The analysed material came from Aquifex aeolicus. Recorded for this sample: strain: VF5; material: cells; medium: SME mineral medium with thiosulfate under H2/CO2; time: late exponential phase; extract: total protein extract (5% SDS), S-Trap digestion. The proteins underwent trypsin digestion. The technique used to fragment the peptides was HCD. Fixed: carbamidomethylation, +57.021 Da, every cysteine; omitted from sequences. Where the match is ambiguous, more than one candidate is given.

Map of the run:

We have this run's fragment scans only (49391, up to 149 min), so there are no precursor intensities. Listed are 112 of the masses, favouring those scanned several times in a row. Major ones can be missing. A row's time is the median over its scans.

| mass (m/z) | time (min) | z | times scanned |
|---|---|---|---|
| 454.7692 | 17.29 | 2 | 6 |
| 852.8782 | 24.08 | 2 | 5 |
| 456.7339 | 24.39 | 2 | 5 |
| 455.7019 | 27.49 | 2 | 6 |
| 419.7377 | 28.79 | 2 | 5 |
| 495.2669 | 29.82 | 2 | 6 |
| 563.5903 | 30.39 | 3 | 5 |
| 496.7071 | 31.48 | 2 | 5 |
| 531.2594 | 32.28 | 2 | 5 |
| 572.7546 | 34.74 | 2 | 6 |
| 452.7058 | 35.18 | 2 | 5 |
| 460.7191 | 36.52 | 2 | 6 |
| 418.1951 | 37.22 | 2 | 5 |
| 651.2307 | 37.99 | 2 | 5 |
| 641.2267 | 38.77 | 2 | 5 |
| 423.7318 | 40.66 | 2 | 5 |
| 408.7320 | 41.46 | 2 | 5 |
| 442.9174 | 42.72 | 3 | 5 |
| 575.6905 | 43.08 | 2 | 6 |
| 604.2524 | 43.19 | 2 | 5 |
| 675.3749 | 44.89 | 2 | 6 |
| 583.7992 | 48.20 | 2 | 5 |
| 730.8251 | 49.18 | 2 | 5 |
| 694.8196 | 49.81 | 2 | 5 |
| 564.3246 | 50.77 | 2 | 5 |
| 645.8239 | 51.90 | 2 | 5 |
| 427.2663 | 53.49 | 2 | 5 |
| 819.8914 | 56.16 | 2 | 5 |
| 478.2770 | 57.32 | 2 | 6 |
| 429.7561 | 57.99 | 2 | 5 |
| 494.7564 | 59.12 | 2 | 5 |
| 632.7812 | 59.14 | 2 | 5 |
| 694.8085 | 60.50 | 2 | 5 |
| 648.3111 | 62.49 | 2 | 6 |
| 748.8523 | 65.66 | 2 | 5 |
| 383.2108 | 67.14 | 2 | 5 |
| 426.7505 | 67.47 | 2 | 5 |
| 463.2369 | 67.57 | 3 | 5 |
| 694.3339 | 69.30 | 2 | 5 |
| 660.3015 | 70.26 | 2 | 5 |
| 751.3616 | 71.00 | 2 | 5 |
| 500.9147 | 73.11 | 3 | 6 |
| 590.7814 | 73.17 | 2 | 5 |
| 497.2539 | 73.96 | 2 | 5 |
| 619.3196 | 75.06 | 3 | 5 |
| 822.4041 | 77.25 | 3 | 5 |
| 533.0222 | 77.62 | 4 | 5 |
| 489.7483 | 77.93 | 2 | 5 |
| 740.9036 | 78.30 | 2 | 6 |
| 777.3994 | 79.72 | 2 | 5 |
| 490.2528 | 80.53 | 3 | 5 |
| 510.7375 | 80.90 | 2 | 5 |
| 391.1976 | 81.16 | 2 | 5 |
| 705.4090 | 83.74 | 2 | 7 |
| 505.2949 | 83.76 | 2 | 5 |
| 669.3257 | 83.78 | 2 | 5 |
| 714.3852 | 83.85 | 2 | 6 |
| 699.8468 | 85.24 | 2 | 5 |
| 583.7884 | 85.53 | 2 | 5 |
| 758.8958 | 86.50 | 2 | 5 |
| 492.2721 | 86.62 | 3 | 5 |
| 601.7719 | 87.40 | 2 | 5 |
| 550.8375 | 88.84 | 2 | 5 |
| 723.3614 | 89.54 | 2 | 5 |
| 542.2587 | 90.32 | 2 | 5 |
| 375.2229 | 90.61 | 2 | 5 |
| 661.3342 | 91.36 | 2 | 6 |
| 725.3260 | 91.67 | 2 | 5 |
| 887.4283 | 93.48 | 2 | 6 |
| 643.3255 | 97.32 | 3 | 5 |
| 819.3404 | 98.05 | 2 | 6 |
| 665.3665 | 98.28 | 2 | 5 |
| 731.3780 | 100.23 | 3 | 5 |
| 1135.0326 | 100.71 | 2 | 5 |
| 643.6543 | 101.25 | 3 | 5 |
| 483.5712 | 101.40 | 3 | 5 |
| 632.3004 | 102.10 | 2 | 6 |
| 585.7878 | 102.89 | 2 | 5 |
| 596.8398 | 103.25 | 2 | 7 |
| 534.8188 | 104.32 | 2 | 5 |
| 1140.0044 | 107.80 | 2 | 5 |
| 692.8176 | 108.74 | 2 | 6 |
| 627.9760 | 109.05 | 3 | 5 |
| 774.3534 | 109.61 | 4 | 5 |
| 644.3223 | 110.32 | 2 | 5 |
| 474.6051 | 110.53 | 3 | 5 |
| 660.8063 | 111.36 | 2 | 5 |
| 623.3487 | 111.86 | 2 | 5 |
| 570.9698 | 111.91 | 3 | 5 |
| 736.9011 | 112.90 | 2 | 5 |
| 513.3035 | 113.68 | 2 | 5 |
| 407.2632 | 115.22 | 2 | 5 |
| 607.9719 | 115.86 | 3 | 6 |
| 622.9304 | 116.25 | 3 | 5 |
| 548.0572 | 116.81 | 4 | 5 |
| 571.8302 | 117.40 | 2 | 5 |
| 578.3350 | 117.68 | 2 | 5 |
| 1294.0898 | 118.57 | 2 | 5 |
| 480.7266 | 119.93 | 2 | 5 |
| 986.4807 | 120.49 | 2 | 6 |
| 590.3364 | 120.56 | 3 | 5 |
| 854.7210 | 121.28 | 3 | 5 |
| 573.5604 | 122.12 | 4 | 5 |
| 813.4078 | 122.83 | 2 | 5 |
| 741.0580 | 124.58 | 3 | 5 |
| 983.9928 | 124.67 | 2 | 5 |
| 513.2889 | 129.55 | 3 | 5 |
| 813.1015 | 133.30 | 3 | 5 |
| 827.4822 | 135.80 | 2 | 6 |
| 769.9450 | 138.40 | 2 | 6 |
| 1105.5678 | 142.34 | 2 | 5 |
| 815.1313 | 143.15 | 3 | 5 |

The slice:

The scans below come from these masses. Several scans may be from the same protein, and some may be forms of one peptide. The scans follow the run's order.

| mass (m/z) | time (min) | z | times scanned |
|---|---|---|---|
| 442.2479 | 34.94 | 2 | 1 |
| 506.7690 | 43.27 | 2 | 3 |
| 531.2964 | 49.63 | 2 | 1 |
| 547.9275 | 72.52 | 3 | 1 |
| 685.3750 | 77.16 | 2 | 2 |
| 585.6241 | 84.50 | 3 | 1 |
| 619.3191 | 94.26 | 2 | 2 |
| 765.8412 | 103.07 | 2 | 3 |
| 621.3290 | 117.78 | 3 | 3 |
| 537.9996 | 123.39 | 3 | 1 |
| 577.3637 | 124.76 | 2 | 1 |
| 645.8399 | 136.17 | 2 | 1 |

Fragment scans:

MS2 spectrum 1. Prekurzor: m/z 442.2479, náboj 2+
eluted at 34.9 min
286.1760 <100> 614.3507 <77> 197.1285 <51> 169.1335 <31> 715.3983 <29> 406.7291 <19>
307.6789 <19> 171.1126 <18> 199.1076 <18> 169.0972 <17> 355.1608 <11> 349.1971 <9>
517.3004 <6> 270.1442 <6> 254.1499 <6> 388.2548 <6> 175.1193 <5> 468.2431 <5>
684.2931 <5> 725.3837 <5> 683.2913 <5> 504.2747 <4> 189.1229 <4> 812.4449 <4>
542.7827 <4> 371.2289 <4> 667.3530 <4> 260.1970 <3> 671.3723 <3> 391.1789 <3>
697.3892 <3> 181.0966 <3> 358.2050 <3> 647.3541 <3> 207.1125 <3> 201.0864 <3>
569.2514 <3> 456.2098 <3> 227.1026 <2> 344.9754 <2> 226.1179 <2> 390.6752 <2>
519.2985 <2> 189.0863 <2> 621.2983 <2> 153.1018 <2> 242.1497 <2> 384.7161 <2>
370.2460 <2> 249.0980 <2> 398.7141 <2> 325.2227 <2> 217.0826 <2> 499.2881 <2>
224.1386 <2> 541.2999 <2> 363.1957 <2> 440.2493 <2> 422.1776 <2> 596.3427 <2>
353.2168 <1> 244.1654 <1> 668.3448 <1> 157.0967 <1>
Ranked matches:
1) APTPEQLK - near certain
From: SoxAX cytochrome complex subunit A (aq_1807, O67673)
Explained peaks:
| m/z | ion |
|---|---|
| 169.0972 | b2 |
| 242.1497 | a3 |
| 260.1970 | y2 |
| 270.1442 | b3 |
| 307.6789 | y5++ |
| 349.1971 | y6-H2O++ |
| 355.1608 | int(PEQ) |
| 358.2050 | y6++ |
| 370.2460 | y3-H2O |
| 371.2289 | y3-NH3 |
| 388.2548 | y3 |
| 406.7291 | y7++ |
| 456.2098 | int(TPEQ) |
| 468.2431 | int(PEQL) |
| 499.2881 | y4-H2O |
| 517.3004 | y4 |
| 596.3427 | y5-H2O |
| 614.3507 | y5 |
| 697.3892 | y6-H2O |
| 715.3983 | y6 |
| 812.4449 | y7 |

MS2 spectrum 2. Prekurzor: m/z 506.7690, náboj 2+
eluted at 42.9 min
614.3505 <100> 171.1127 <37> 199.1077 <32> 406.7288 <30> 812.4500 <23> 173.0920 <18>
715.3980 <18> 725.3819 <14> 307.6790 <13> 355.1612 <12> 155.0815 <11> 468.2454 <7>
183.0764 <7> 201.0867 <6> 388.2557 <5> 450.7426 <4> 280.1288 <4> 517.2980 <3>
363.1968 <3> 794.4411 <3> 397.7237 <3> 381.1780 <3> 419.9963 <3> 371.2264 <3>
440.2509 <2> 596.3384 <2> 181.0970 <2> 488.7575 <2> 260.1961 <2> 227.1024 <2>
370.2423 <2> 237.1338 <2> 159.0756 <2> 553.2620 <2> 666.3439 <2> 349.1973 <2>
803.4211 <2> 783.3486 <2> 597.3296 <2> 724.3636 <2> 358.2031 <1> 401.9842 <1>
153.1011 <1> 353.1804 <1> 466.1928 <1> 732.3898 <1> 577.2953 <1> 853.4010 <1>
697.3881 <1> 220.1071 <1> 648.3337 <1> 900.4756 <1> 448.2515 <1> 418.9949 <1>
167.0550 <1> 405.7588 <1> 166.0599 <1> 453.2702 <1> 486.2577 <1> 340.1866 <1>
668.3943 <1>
Relative to scan 1, the neutral mass is about 129.04 Da heavier. Recurring here: scan 1's y3, y4, y5, y5++, y6, y6++, y7 and y7++.
Ranked matches:
1) EAPTPEQLK - near certain
From: SoxAX cytochrome complex subunit A (aq_1807, O67673)
Explained peaks:
| m/z | ion |
|---|---|
| 171.1127 | int(PT-CO) |
| 173.0920 | a2 |
| 181.0970 | int(PT-H2O) |
| 183.0764 | b2-H2O |
| 199.1077 | int(PT) |
| 201.0867 | b2 |
| 227.1024 | int(PE) |
| 260.1961 | y2 |
| 280.1288 | b3-H2O |
| 307.6790 | y5++ |
| 349.1973 | y6-H2O++ |
| 355.1612 | int(PEQ) |
| 358.2031 | y6++ |
| 370.2423 | y3-H2O |
| 371.2264 | y3-NH3 |
| 381.1780 | b4-H2O |
| 388.2557 | y3 |
| 397.7237 | y7-H2O++ |
| 406.7288 | y7++ |
| 468.2454 | int(PEQL) |
| 517.2980 | y4 |
| 553.2620 | int(PTPEQ) |
| 596.3384 | y5-H2O |
| 597.3296 | y5-NH3 |
| 614.3505 | y5 |
| 666.3439 | int(PTPEQL) |
| 697.3881 | y6-H2O |
| 715.3980 | y6 |
| 794.4411 | y7-H2O |
| 812.4500 | y7 |

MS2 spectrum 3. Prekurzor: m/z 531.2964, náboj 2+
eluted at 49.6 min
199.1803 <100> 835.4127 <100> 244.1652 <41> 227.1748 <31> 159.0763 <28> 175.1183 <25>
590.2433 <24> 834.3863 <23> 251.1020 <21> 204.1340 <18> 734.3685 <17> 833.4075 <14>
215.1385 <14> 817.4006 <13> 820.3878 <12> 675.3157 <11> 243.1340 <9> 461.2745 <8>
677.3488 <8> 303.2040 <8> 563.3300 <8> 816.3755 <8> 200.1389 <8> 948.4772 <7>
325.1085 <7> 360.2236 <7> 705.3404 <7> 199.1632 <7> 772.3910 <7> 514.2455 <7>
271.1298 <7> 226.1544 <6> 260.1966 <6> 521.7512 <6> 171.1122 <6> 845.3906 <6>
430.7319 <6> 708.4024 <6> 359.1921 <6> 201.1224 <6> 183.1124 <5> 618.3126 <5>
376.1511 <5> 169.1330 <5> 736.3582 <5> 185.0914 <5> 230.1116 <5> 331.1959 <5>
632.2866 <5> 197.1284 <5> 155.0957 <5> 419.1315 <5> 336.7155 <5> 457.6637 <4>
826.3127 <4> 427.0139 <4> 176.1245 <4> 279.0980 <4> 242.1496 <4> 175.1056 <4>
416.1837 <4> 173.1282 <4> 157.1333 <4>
Ranked matches:
1) LITGTDTGVGK - near certain
From: ATP-dependent dethiobiotin synthetase BioD (bioD, O66832)
Explained peaks:
| m/z | ion |
|---|---|
| 159.0763 | int(TG) |
| 197.1284 | int(IT-H2O) |
| 199.1803 | a2 |
| 204.1340 | y2 |
| 215.1385 | int(IT) |
| 227.1748 | b2 |
| 303.2040 | y3 |
| 360.2236 | y4 |
| 461.2745 | y5 |
| 677.3488 | y7 |
| 734.3685 | y8 |
| 817.4006 | y9-H2O |
| 835.4127 | y9 |

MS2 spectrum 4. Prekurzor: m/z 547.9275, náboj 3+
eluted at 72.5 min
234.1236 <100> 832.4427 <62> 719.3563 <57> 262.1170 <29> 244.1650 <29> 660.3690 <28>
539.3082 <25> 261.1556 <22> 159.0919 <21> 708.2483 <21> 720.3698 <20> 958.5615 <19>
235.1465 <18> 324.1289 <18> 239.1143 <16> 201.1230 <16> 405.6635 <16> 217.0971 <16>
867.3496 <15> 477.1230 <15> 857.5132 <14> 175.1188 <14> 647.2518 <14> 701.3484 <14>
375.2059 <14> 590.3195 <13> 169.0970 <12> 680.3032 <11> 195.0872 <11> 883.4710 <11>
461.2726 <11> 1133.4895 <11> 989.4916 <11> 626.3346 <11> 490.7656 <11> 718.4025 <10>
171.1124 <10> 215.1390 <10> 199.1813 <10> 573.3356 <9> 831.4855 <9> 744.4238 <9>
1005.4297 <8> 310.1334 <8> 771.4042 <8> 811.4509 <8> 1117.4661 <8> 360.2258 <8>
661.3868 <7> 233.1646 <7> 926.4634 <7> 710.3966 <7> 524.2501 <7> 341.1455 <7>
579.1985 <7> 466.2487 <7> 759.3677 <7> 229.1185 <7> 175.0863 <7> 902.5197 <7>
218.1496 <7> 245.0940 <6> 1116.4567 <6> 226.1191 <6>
Ranked matches:
1) APTMEWDTGAGHAVAK - likely
From: 3'(2'),5'-bisphosphate nucleotidase CysQ (cysQ, O66669), if the peptide is right
Explained peaks:
| m/z | ion |
|---|---|
| 159.0919 | W immonium |
| 169.0970 | b2 |
| 201.1230 | y2-NH3 |
| 218.1496 | y2 |
| 524.2501 | y15+++ |
| 710.3966 | y8 |
| 811.4509 | y9 |
| 926.4634 | y10 |
| 1117.4661 | b11 |

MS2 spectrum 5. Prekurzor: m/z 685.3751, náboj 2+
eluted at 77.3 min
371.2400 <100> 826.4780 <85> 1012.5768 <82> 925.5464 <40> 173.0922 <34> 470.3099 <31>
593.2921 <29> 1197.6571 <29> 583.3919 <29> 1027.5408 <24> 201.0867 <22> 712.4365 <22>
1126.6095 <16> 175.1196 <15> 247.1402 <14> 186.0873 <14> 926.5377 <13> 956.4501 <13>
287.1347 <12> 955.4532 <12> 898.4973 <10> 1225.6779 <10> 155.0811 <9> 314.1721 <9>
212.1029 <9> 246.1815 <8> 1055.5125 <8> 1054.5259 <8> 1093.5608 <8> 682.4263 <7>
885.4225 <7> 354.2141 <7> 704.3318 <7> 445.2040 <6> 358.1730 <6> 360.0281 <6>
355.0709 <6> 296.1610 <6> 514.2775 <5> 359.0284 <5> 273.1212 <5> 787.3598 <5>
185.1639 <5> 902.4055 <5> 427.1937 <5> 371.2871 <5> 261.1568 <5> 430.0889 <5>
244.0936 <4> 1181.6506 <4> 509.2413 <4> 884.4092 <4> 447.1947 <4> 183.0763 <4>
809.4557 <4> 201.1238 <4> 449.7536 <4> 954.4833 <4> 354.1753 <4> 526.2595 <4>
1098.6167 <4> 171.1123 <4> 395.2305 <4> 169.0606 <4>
Ranked matches:
1) ATGQSVNEIVPVR - near certain
From: ATP-dependent dethiobiotin synthetase BioD (bioD, O66832)
Explained peaks:
| m/z | ion |
|---|---|
| 155.0811 | b2-H2O |
| 173.0922 | b2 |
| 175.1196 | y1 |
| 186.0873 | int(GQ) |
| 212.1029 | b3-H2O |
| 244.0936 | int(NE) |
| 273.1212 | int(GQS) |
| 287.1347 | int(TGQ) |
| 354.2141 | y3-NH3 |
| 358.1730 | b4 |
| 371.2400 | y3 |
| 427.1937 | b5-H2O |
| 445.2040 | b5 |
| 470.3099 | y4 |
| 526.2595 | b6-H2O |
| 583.3919 | y5 |
| 712.4365 | y6 |
| 787.3598 | b8 |
| 809.4557 | y7-NH3 |
| 826.4780 | y7 |
| 925.5464 | y8 |
| 1012.5768 | y9 |
| 1197.6571 | y11 |
Probably co-isolated: EAIVAYQPGYEK [z=2] - b2 201.0867, b3 314.1721, y5 593.2921, y7 884.4092, y8 955.4532, y9 1054.5259

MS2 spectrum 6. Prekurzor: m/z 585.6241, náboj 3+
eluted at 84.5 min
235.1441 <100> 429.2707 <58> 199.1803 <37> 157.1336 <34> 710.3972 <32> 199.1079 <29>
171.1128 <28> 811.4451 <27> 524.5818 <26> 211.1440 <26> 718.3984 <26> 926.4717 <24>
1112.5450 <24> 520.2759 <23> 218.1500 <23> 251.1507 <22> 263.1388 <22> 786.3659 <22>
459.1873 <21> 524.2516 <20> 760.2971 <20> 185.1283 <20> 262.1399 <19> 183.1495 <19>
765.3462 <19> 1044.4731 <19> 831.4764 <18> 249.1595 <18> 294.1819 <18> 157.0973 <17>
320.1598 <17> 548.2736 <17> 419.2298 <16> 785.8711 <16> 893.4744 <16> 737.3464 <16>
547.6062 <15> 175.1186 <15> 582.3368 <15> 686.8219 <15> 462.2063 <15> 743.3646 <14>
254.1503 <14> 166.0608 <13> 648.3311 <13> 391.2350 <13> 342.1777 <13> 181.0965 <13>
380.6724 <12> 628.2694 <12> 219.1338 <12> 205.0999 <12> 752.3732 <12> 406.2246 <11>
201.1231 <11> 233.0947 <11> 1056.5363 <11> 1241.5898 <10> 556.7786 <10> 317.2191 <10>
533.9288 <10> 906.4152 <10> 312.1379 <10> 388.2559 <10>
Ranked matches:
1) IAPTMEWDTGAGHAVAK - near certain
From: 3'(2'),5'-bisphosphate nucleotidase CysQ (cysQ, O66669)
Explained peaks:
| m/z | ion |
|---|---|
| 157.1336 | a2 |
| 185.1283 | b2 |
| 201.1231 | y2-NH3 |
| 218.1500 | y2 |
| 317.2191 | y3 |
| 388.2559 | y4 |
| 406.2246 | y9++ |
| 524.2516 | y15+++ |
| 524.5818 | y15+++ 13C |
| 556.7786 | y11++ |
| 582.3368 | y6 |
| 686.8219 | y13++ |
| 710.3972 | y8 |
| 737.3464 | y14++ |
| 760.2971 | int(PTMEWD) |
| 785.8711 | y15++ |
| 786.3659 | y15++ 13C |
| 811.4451 | y9 |
| 926.4717 | y10 |
| 1112.5450 | y11 |
| 1241.5898 | y12 |

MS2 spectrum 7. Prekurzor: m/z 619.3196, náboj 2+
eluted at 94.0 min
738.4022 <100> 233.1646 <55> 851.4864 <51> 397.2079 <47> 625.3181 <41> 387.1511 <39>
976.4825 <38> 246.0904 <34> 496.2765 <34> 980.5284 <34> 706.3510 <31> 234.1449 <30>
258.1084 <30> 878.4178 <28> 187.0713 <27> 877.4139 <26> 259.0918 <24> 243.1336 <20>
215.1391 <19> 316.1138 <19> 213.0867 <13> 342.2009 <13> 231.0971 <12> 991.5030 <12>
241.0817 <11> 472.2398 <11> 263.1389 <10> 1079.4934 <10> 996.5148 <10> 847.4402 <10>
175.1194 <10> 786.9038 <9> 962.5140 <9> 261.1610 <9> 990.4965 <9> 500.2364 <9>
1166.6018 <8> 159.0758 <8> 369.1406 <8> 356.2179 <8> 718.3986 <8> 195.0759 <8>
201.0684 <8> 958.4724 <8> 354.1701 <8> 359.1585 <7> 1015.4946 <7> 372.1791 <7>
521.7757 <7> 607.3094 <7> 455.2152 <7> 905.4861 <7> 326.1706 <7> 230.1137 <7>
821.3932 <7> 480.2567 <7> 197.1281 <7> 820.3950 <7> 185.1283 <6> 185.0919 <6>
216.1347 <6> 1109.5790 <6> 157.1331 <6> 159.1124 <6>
Ranked matches:
1) AGEEILEVYSK - near certain
From: 3'(2'),5'-bisphosphate nucleotidase CysQ (cysQ, O66669)
Explained peaks:
| m/z | ion |
|---|---|
| 159.0758 | int(GE-CO) |
| 187.0713 | int(GE) |
| 215.1391 | int(EI-CO) |
| 216.1347 | y2-H2O |
| 230.1137 | a3 |
| 231.0971 | int(EE-CO) |
| 234.1449 | y2 |
| 241.0817 | int(EE-H2O) |
| 243.1336 | int(EI) |
| 258.1084 | b3 |
| 259.0918 | int(EE) |
| 263.1389 | int(VY) |
| 316.1138 | int(GEE) |
| 342.2009 | int(LEV) |
| 356.2179 | int(EIL) |
| 359.1585 | a4 |
| 369.1406 | b4-H2O |
| 372.1791 | int(EEI) |
| 387.1511 | b4 |
| 397.2079 | y3 |
| 472.2398 | a5 |
| 496.2765 | y4 |
| 500.2364 | b5 |
| 607.3094 | y5-H2O |
| 625.3181 | y5 |
| 738.4022 | y6 |
| 851.4864 | y7 |
| 962.5140 | y8-H2O |
| 980.5284 | y8 |
| 1109.5790 | y9 |
| 1166.6018 | y10 |

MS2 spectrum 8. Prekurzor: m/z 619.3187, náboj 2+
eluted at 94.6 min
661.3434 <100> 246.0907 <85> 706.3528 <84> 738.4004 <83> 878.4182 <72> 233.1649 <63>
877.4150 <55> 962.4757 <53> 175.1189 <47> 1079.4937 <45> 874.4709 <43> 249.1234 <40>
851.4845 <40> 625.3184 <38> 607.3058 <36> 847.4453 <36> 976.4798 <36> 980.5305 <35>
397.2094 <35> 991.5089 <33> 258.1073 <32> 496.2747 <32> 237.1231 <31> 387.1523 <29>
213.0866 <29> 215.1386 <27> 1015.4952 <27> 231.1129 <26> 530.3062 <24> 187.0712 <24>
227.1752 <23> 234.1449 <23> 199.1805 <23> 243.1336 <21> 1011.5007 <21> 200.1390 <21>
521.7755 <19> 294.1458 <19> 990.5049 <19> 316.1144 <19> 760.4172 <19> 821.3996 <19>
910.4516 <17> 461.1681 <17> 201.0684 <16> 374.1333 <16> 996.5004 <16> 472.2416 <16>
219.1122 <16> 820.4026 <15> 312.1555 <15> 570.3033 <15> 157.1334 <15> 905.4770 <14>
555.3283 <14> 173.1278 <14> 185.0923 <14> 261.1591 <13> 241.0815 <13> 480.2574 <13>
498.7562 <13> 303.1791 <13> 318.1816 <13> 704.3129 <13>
The same precursor as scan 7. Recurring here: scan 7's b4, y2, y3, y4, y5, y6, y7 and y8.
Ranked matches:
1) AGEEILEVYSK - near certain
From: 3'(2'),5'-bisphosphate nucleotidase CysQ (cysQ, O66669)
Explained peaks:
| m/z | ion |
|---|---|
| 234.1449 | y2 |
| 258.1073 | b3 |
| 316.1144 | int(GEE) |
| 387.1523 | b4 |
| 397.2094 | y3 |
| 496.2747 | y4 |
| 607.3058 | y5-H2O |
| 625.3184 | y5 |
| 738.4004 | y6 |
| 851.4845 | y7 |
| 980.5305 | y8 |

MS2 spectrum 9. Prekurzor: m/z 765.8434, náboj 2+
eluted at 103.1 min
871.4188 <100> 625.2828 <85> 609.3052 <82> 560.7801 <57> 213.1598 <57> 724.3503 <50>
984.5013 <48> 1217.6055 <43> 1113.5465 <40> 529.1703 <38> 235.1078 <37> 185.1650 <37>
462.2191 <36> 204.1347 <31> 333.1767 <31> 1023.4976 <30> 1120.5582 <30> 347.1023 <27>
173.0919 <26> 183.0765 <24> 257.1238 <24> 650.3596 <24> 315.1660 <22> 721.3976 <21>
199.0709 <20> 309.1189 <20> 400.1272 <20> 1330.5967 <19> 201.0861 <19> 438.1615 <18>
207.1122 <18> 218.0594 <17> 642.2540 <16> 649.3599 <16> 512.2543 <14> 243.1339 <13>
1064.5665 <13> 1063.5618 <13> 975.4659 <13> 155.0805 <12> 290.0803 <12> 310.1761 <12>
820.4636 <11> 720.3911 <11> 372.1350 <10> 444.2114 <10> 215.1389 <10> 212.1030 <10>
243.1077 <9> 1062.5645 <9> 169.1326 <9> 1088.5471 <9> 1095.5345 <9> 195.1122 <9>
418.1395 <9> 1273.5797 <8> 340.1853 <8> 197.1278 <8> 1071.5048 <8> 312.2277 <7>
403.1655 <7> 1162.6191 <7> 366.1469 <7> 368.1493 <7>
Ranked matches:
1) EAGCELFVYEEGK - near certain
From: 3'(2'),5'-bisphosphate nucleotidase CysQ (cysQ, O66669)
Explained peaks:
| m/z | ion |
|---|---|
| 173.0919 | a2 |
| 183.0765 | b2-H2O |
| 201.0861 | b2 |
| 204.1347 | y2 |
| 215.1389 | int(EL-CO) |
| 218.0594 | int(GC) |
| 243.1339 | int(EL) |
| 290.0803 | int(CE) |
| 315.1660 | y3-H2O |
| 333.1767 | y3 |
| 347.1023 | int(GCE) |
| 400.1272 | b4-H2O |
| 403.1655 | int(CEL) |
| 418.1395 | b4 |
| 444.2114 | y4-H2O |
| 462.2191 | y4 |
| 529.1703 | b5-H2O |
| 625.2828 | y5 |
| 642.2540 | b6-H2O |
| 724.3503 | y6 |
| 871.4188 | y7 |
| 984.5013 | y8 |
| 1095.5345 | y9-H2O |
| 1113.5465 | y9 |
| 1273.5797 | y10 |
| 1330.5967 | y11 |

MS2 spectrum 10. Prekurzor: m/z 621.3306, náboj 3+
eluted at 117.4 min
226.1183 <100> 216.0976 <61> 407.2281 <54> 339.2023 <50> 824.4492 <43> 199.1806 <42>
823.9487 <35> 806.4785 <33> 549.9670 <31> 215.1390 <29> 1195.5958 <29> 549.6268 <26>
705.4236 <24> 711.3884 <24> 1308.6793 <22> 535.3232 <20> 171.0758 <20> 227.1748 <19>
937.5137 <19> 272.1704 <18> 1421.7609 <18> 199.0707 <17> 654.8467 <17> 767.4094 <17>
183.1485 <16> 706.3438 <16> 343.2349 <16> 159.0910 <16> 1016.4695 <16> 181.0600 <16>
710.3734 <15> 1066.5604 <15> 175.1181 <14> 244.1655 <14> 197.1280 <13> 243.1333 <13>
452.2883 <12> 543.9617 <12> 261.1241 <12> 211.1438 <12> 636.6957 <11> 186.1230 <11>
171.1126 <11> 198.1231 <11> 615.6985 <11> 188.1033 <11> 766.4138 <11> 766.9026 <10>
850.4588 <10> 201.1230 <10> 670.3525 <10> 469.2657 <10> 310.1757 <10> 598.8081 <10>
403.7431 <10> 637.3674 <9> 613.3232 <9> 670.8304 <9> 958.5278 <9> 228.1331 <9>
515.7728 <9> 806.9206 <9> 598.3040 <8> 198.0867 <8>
Ranked matches:
1) TNPQIIEEMTGIKPYK - near certain
From: ATP-dependent dethiobiotin synthetase BioD (bioD, O66832)
Explained peaks:
| m/z | ion |
|---|---|
| 188.1033 | a2 |
| 198.0867 | b2-H2O |
| 199.0707 | b2-NH3 |
| 216.0976 | b2 |
| 310.1757 | y2 |
| 339.2023 | int(PQI) |
| 403.7431 | y7++ |
| 407.2281 | y3 |
| 452.2883 | int(PQII) |
| 469.2657 | y8++ |
| 535.3232 | y4 |
| 598.3040 | y10++ |
| 598.8081 | y10++ 13C |
| 654.8467 | y11++ |
| 705.4236 | y6 |
| 710.3734 | int(PQIIEE) |
| 711.3884 | y12++ |
| 766.4138 | y13-H2O++ |
| 766.9026 | y13-NH3++ |
| 767.4094 | y13-NH3++ 13C |
| 806.4785 | y7 |
| 823.9487 | y14++ |
| 824.4492 | y14++ 13C |
| 937.5137 | y8 |
| 1066.5604 | y9 |
| 1195.5958 | y10 |
| 1308.6793 | y11 |
| 1421.7609 | y12 |

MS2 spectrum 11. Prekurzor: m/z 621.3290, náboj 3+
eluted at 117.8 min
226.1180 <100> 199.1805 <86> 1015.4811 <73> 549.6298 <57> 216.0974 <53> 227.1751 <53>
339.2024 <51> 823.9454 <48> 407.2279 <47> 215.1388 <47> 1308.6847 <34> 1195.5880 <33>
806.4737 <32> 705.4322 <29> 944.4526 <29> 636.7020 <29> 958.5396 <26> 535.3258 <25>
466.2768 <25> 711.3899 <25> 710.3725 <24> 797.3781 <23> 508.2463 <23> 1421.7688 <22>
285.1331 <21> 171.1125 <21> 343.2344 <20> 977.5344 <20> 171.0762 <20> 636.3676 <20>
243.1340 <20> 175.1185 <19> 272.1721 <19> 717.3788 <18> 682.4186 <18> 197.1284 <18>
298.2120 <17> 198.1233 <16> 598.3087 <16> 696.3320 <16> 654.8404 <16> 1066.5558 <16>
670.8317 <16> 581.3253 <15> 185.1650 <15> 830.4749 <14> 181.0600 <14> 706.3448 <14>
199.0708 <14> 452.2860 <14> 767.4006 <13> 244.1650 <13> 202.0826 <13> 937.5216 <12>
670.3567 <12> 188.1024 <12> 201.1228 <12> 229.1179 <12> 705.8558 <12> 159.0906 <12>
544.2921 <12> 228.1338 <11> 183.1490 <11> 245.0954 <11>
Same precursor as scan 10 and at about the same time. The peaks in common include scan 10's y9, y10, y10++, y11, y11++, y12, y12++ and y14++.
Ranked matches:
1) TNPQIIEEMTGIKPYK - near certain
From: ATP-dependent dethiobiotin synthetase BioD (bioD, O66832)
Explained peaks:
| m/z | ion |
|---|---|
| 188.1024 | a2 |
| 199.0708 | b2-NH3 |
| 216.0974 | b2 |
| 339.2024 | int(PQI) |
| 407.2279 | y3 |
| 452.2860 | int(PQII) |
| 535.3258 | y4 |
| 549.6298 | y14+++ |
| 581.3253 | int(PQIIE) |
| 598.3087 | y10++ |
| 654.8404 | y11++ |
| 705.4322 | y6 |
| 710.3725 | int(PQIIEE) |
| 711.3899 | y12++ |
| 806.4737 | y7 |
| 823.9454 | y14++ |
| 937.5216 | y8 |
| 1066.5558 | y9 |
| 1195.5880 | y10 |
| 1308.6847 | y11 |
| 1421.7688 | y12 |

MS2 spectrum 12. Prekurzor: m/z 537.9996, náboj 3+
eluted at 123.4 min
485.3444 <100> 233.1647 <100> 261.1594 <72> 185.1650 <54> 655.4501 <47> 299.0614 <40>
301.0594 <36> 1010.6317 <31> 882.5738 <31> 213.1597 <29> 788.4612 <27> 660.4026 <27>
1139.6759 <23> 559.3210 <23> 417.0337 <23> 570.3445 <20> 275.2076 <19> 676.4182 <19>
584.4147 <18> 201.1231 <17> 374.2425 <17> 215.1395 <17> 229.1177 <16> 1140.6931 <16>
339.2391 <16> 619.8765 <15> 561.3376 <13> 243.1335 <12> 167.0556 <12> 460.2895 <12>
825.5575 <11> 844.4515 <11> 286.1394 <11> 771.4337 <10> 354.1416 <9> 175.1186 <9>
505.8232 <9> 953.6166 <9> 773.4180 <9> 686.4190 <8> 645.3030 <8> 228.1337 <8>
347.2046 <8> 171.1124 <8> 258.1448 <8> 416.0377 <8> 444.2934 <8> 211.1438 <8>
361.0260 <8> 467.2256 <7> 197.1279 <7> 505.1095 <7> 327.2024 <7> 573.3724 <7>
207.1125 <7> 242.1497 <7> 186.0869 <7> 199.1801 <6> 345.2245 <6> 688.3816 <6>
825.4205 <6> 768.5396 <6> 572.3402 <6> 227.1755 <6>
Ranked matches:
1) FLLVEGAGGIAVPIKK - near certain
From: ATP-dependent dethiobiotin synthetase BioD (bioD, O66832)
Explained peaks:
| m/z | ion |
|---|---|
| 171.1124 | int(GI) |
| 185.1650 | int(LV-CO) |
| 186.0869 | int(GAG) |
| 197.1279 | int(VP) |
| 199.1801 | int(LL-CO) |
| 201.1231 | int(VE-CO) |
| 211.1438 | int(PI) |
| 213.1597 | int(LV) |
| 227.1755 | int(LL) |
| 228.1337 | int(GGI) |
| 229.1177 | int(VE) |
| 233.1647 | a2 |
| 242.1497 | int(GIA) |
| 261.1594 | b2 |
| 275.2076 | y2 |
| 286.1394 | int(VEG) |
| 339.2391 | int(PIK) |
| 374.2425 | b3 |
| 485.3444 | y4 |
| 505.8232 | y11++ |
| 561.3376 | y12-H2O++ |
| 570.3445 | y12++ |
| 584.4147 | y5 |
| 619.8765 | y13++ |
| 655.4501 | y6 |
| 676.4182 | y14++ |
| 768.5396 | y7 |
| 825.5575 | y8 |
| 844.4515 | b9 |
| 882.5738 | y9 |
| 953.6166 | y10 |
| 1010.6317 | y11 |
| 1139.6759 | y12 |

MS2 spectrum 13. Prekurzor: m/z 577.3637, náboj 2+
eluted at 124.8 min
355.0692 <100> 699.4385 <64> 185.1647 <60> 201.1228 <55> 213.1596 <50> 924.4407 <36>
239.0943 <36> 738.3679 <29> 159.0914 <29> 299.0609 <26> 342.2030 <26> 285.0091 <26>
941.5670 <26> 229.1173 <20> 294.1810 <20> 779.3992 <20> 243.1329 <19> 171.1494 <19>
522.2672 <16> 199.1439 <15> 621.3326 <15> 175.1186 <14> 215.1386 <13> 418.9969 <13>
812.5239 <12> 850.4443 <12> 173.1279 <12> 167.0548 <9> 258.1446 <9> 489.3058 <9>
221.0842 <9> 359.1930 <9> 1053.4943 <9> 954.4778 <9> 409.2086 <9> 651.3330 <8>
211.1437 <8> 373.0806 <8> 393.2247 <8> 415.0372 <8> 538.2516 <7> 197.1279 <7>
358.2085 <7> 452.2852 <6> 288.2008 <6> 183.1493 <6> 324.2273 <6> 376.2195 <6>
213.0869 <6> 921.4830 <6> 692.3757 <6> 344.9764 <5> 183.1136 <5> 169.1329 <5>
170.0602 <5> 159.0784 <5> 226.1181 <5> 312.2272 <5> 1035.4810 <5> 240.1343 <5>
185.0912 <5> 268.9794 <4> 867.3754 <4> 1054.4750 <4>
Ranked matches:
1) VLELPLIQTK - near certain
From: Uroporphyrinogen-III synthase (aq_1771, O67647)
Explained peaks:
| m/z | ion |
|---|---|
| 185.1647 | a2 |
| 213.1596 | b2 |
| 324.2273 | int(LPL) |
| 342.2030 | b3 |
| 358.2085 | y3-H2O |
| 359.1930 | y3-NH3 |
| 376.2195 | y3 |
| 452.2852 | int(PLIQ) |
| 489.3058 | y4 |
| 699.4385 | y6 |
| 812.5239 | y7 |
| 941.5670 | y8 |
Probably co-isolated: VEWSLEDFK [z=2] - b2 229.1173, y2 294.1810, y3 409.2086, y4 538.2516, y5 651.3330, y6 738.3679, y7 924.4407, y8 1053.4943

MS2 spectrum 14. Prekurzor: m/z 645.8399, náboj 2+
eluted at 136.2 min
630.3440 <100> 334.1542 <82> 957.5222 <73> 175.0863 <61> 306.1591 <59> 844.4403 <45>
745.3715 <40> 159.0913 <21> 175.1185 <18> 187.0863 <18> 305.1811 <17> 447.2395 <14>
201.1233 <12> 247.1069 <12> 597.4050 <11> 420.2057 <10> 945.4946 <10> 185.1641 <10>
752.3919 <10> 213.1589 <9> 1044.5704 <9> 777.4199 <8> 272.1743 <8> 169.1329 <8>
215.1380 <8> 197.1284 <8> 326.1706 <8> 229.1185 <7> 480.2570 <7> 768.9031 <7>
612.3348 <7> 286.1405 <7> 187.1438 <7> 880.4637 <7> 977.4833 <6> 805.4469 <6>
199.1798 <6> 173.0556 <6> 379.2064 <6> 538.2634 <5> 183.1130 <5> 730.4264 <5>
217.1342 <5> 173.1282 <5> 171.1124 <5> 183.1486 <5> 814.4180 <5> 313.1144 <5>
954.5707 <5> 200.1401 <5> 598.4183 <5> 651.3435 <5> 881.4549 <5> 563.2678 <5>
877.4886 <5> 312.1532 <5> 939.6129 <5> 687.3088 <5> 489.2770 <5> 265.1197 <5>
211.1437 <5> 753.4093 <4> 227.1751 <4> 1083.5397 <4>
Ranked matches:
1) FWLVDPLDGTK - near certain
From: 3'(2'),5'-bisphosphate nucleotidase CysQ (cysQ, O66669)
Explained peaks:
| m/z | ion |
|---|---|
| 159.0913 | W immonium |
| 173.0556 | int(DG) |
| 183.1486 | int(PL-CO) |
| 185.1641 | int(LV-CO) |
| 201.1233 | int(LD-CO) |
| 211.1437 | int(PL) |
| 213.1589 | int(LV) |
| 229.1185 | int(LD) |
| 286.1405 | int(LDG) |
| 305.1811 | y3 |
| 306.1591 | a2 |
| 312.1532 | int(VDP) |
| 326.1706 | int(DPL) |
| 334.1542 | b2 |
| 420.2057 | y4 |
| 447.2395 | b3 |
| 612.3348 | y6-H2O |
| 630.3440 | y6 |
| 745.3715 | y7 |
| 844.4403 | y8 |
| 957.5222 | y9 |

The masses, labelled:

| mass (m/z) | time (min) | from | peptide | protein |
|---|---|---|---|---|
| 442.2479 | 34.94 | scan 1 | APTPEQLK | SoxAX cytochrome complex subunit A (O67673) |
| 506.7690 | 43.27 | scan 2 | EAPTPEQLK | SoxAX cytochrome complex subunit A (O67673) |
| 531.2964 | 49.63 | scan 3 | LITGTDTGVGK | bioD |
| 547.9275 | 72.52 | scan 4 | APTMEWDTGAGHAVAK (uncertain) | cysQ, if the peptide is right |
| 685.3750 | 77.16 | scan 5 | ATGQSVNEIVPVR | bioD |
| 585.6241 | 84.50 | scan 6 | IAPTMEWDTGAGHAVAK | cysQ |
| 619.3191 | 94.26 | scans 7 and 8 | AGEEILEVYSK | cysQ |
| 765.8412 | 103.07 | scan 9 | EAGCELFVYEEGK | cysQ |
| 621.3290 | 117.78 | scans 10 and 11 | TNPQIIEEMTGIKPYK | bioD |
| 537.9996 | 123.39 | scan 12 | FLLVEGAGGIAVPIKK | bioD |
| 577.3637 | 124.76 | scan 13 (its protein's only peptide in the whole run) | VLELPLIQTK | Uroporphyrinogen-III synthase (O67647) (rests on one peptide) |
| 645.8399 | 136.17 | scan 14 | FWLVDPLDGTK | cysQ |

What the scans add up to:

- Scans 1 and 2: 2 peptides of SoxAX cytochrome complex subunit A (aq_1807, O67673). These scans cover residues 21-29 of its 267 residues.
- Scans 3, 5, 10, 11 and 12: 4 peptides of ATP-dependent dethiobiotin synthetase BioD (bioD, O66832). These scans cover residues 4-14, 55-67, 103-118 and 178-193 of its 220 residues.
- Scans 6, 7, 8, 9 and 14: 4 peptides of 3'(2'),5'-bisphosphate nucleotidase CysQ (cysQ, O66669). These scans cover residues 12-22, 76-86 and 202-231 of its 268 residues. Scan 4 may belong here too.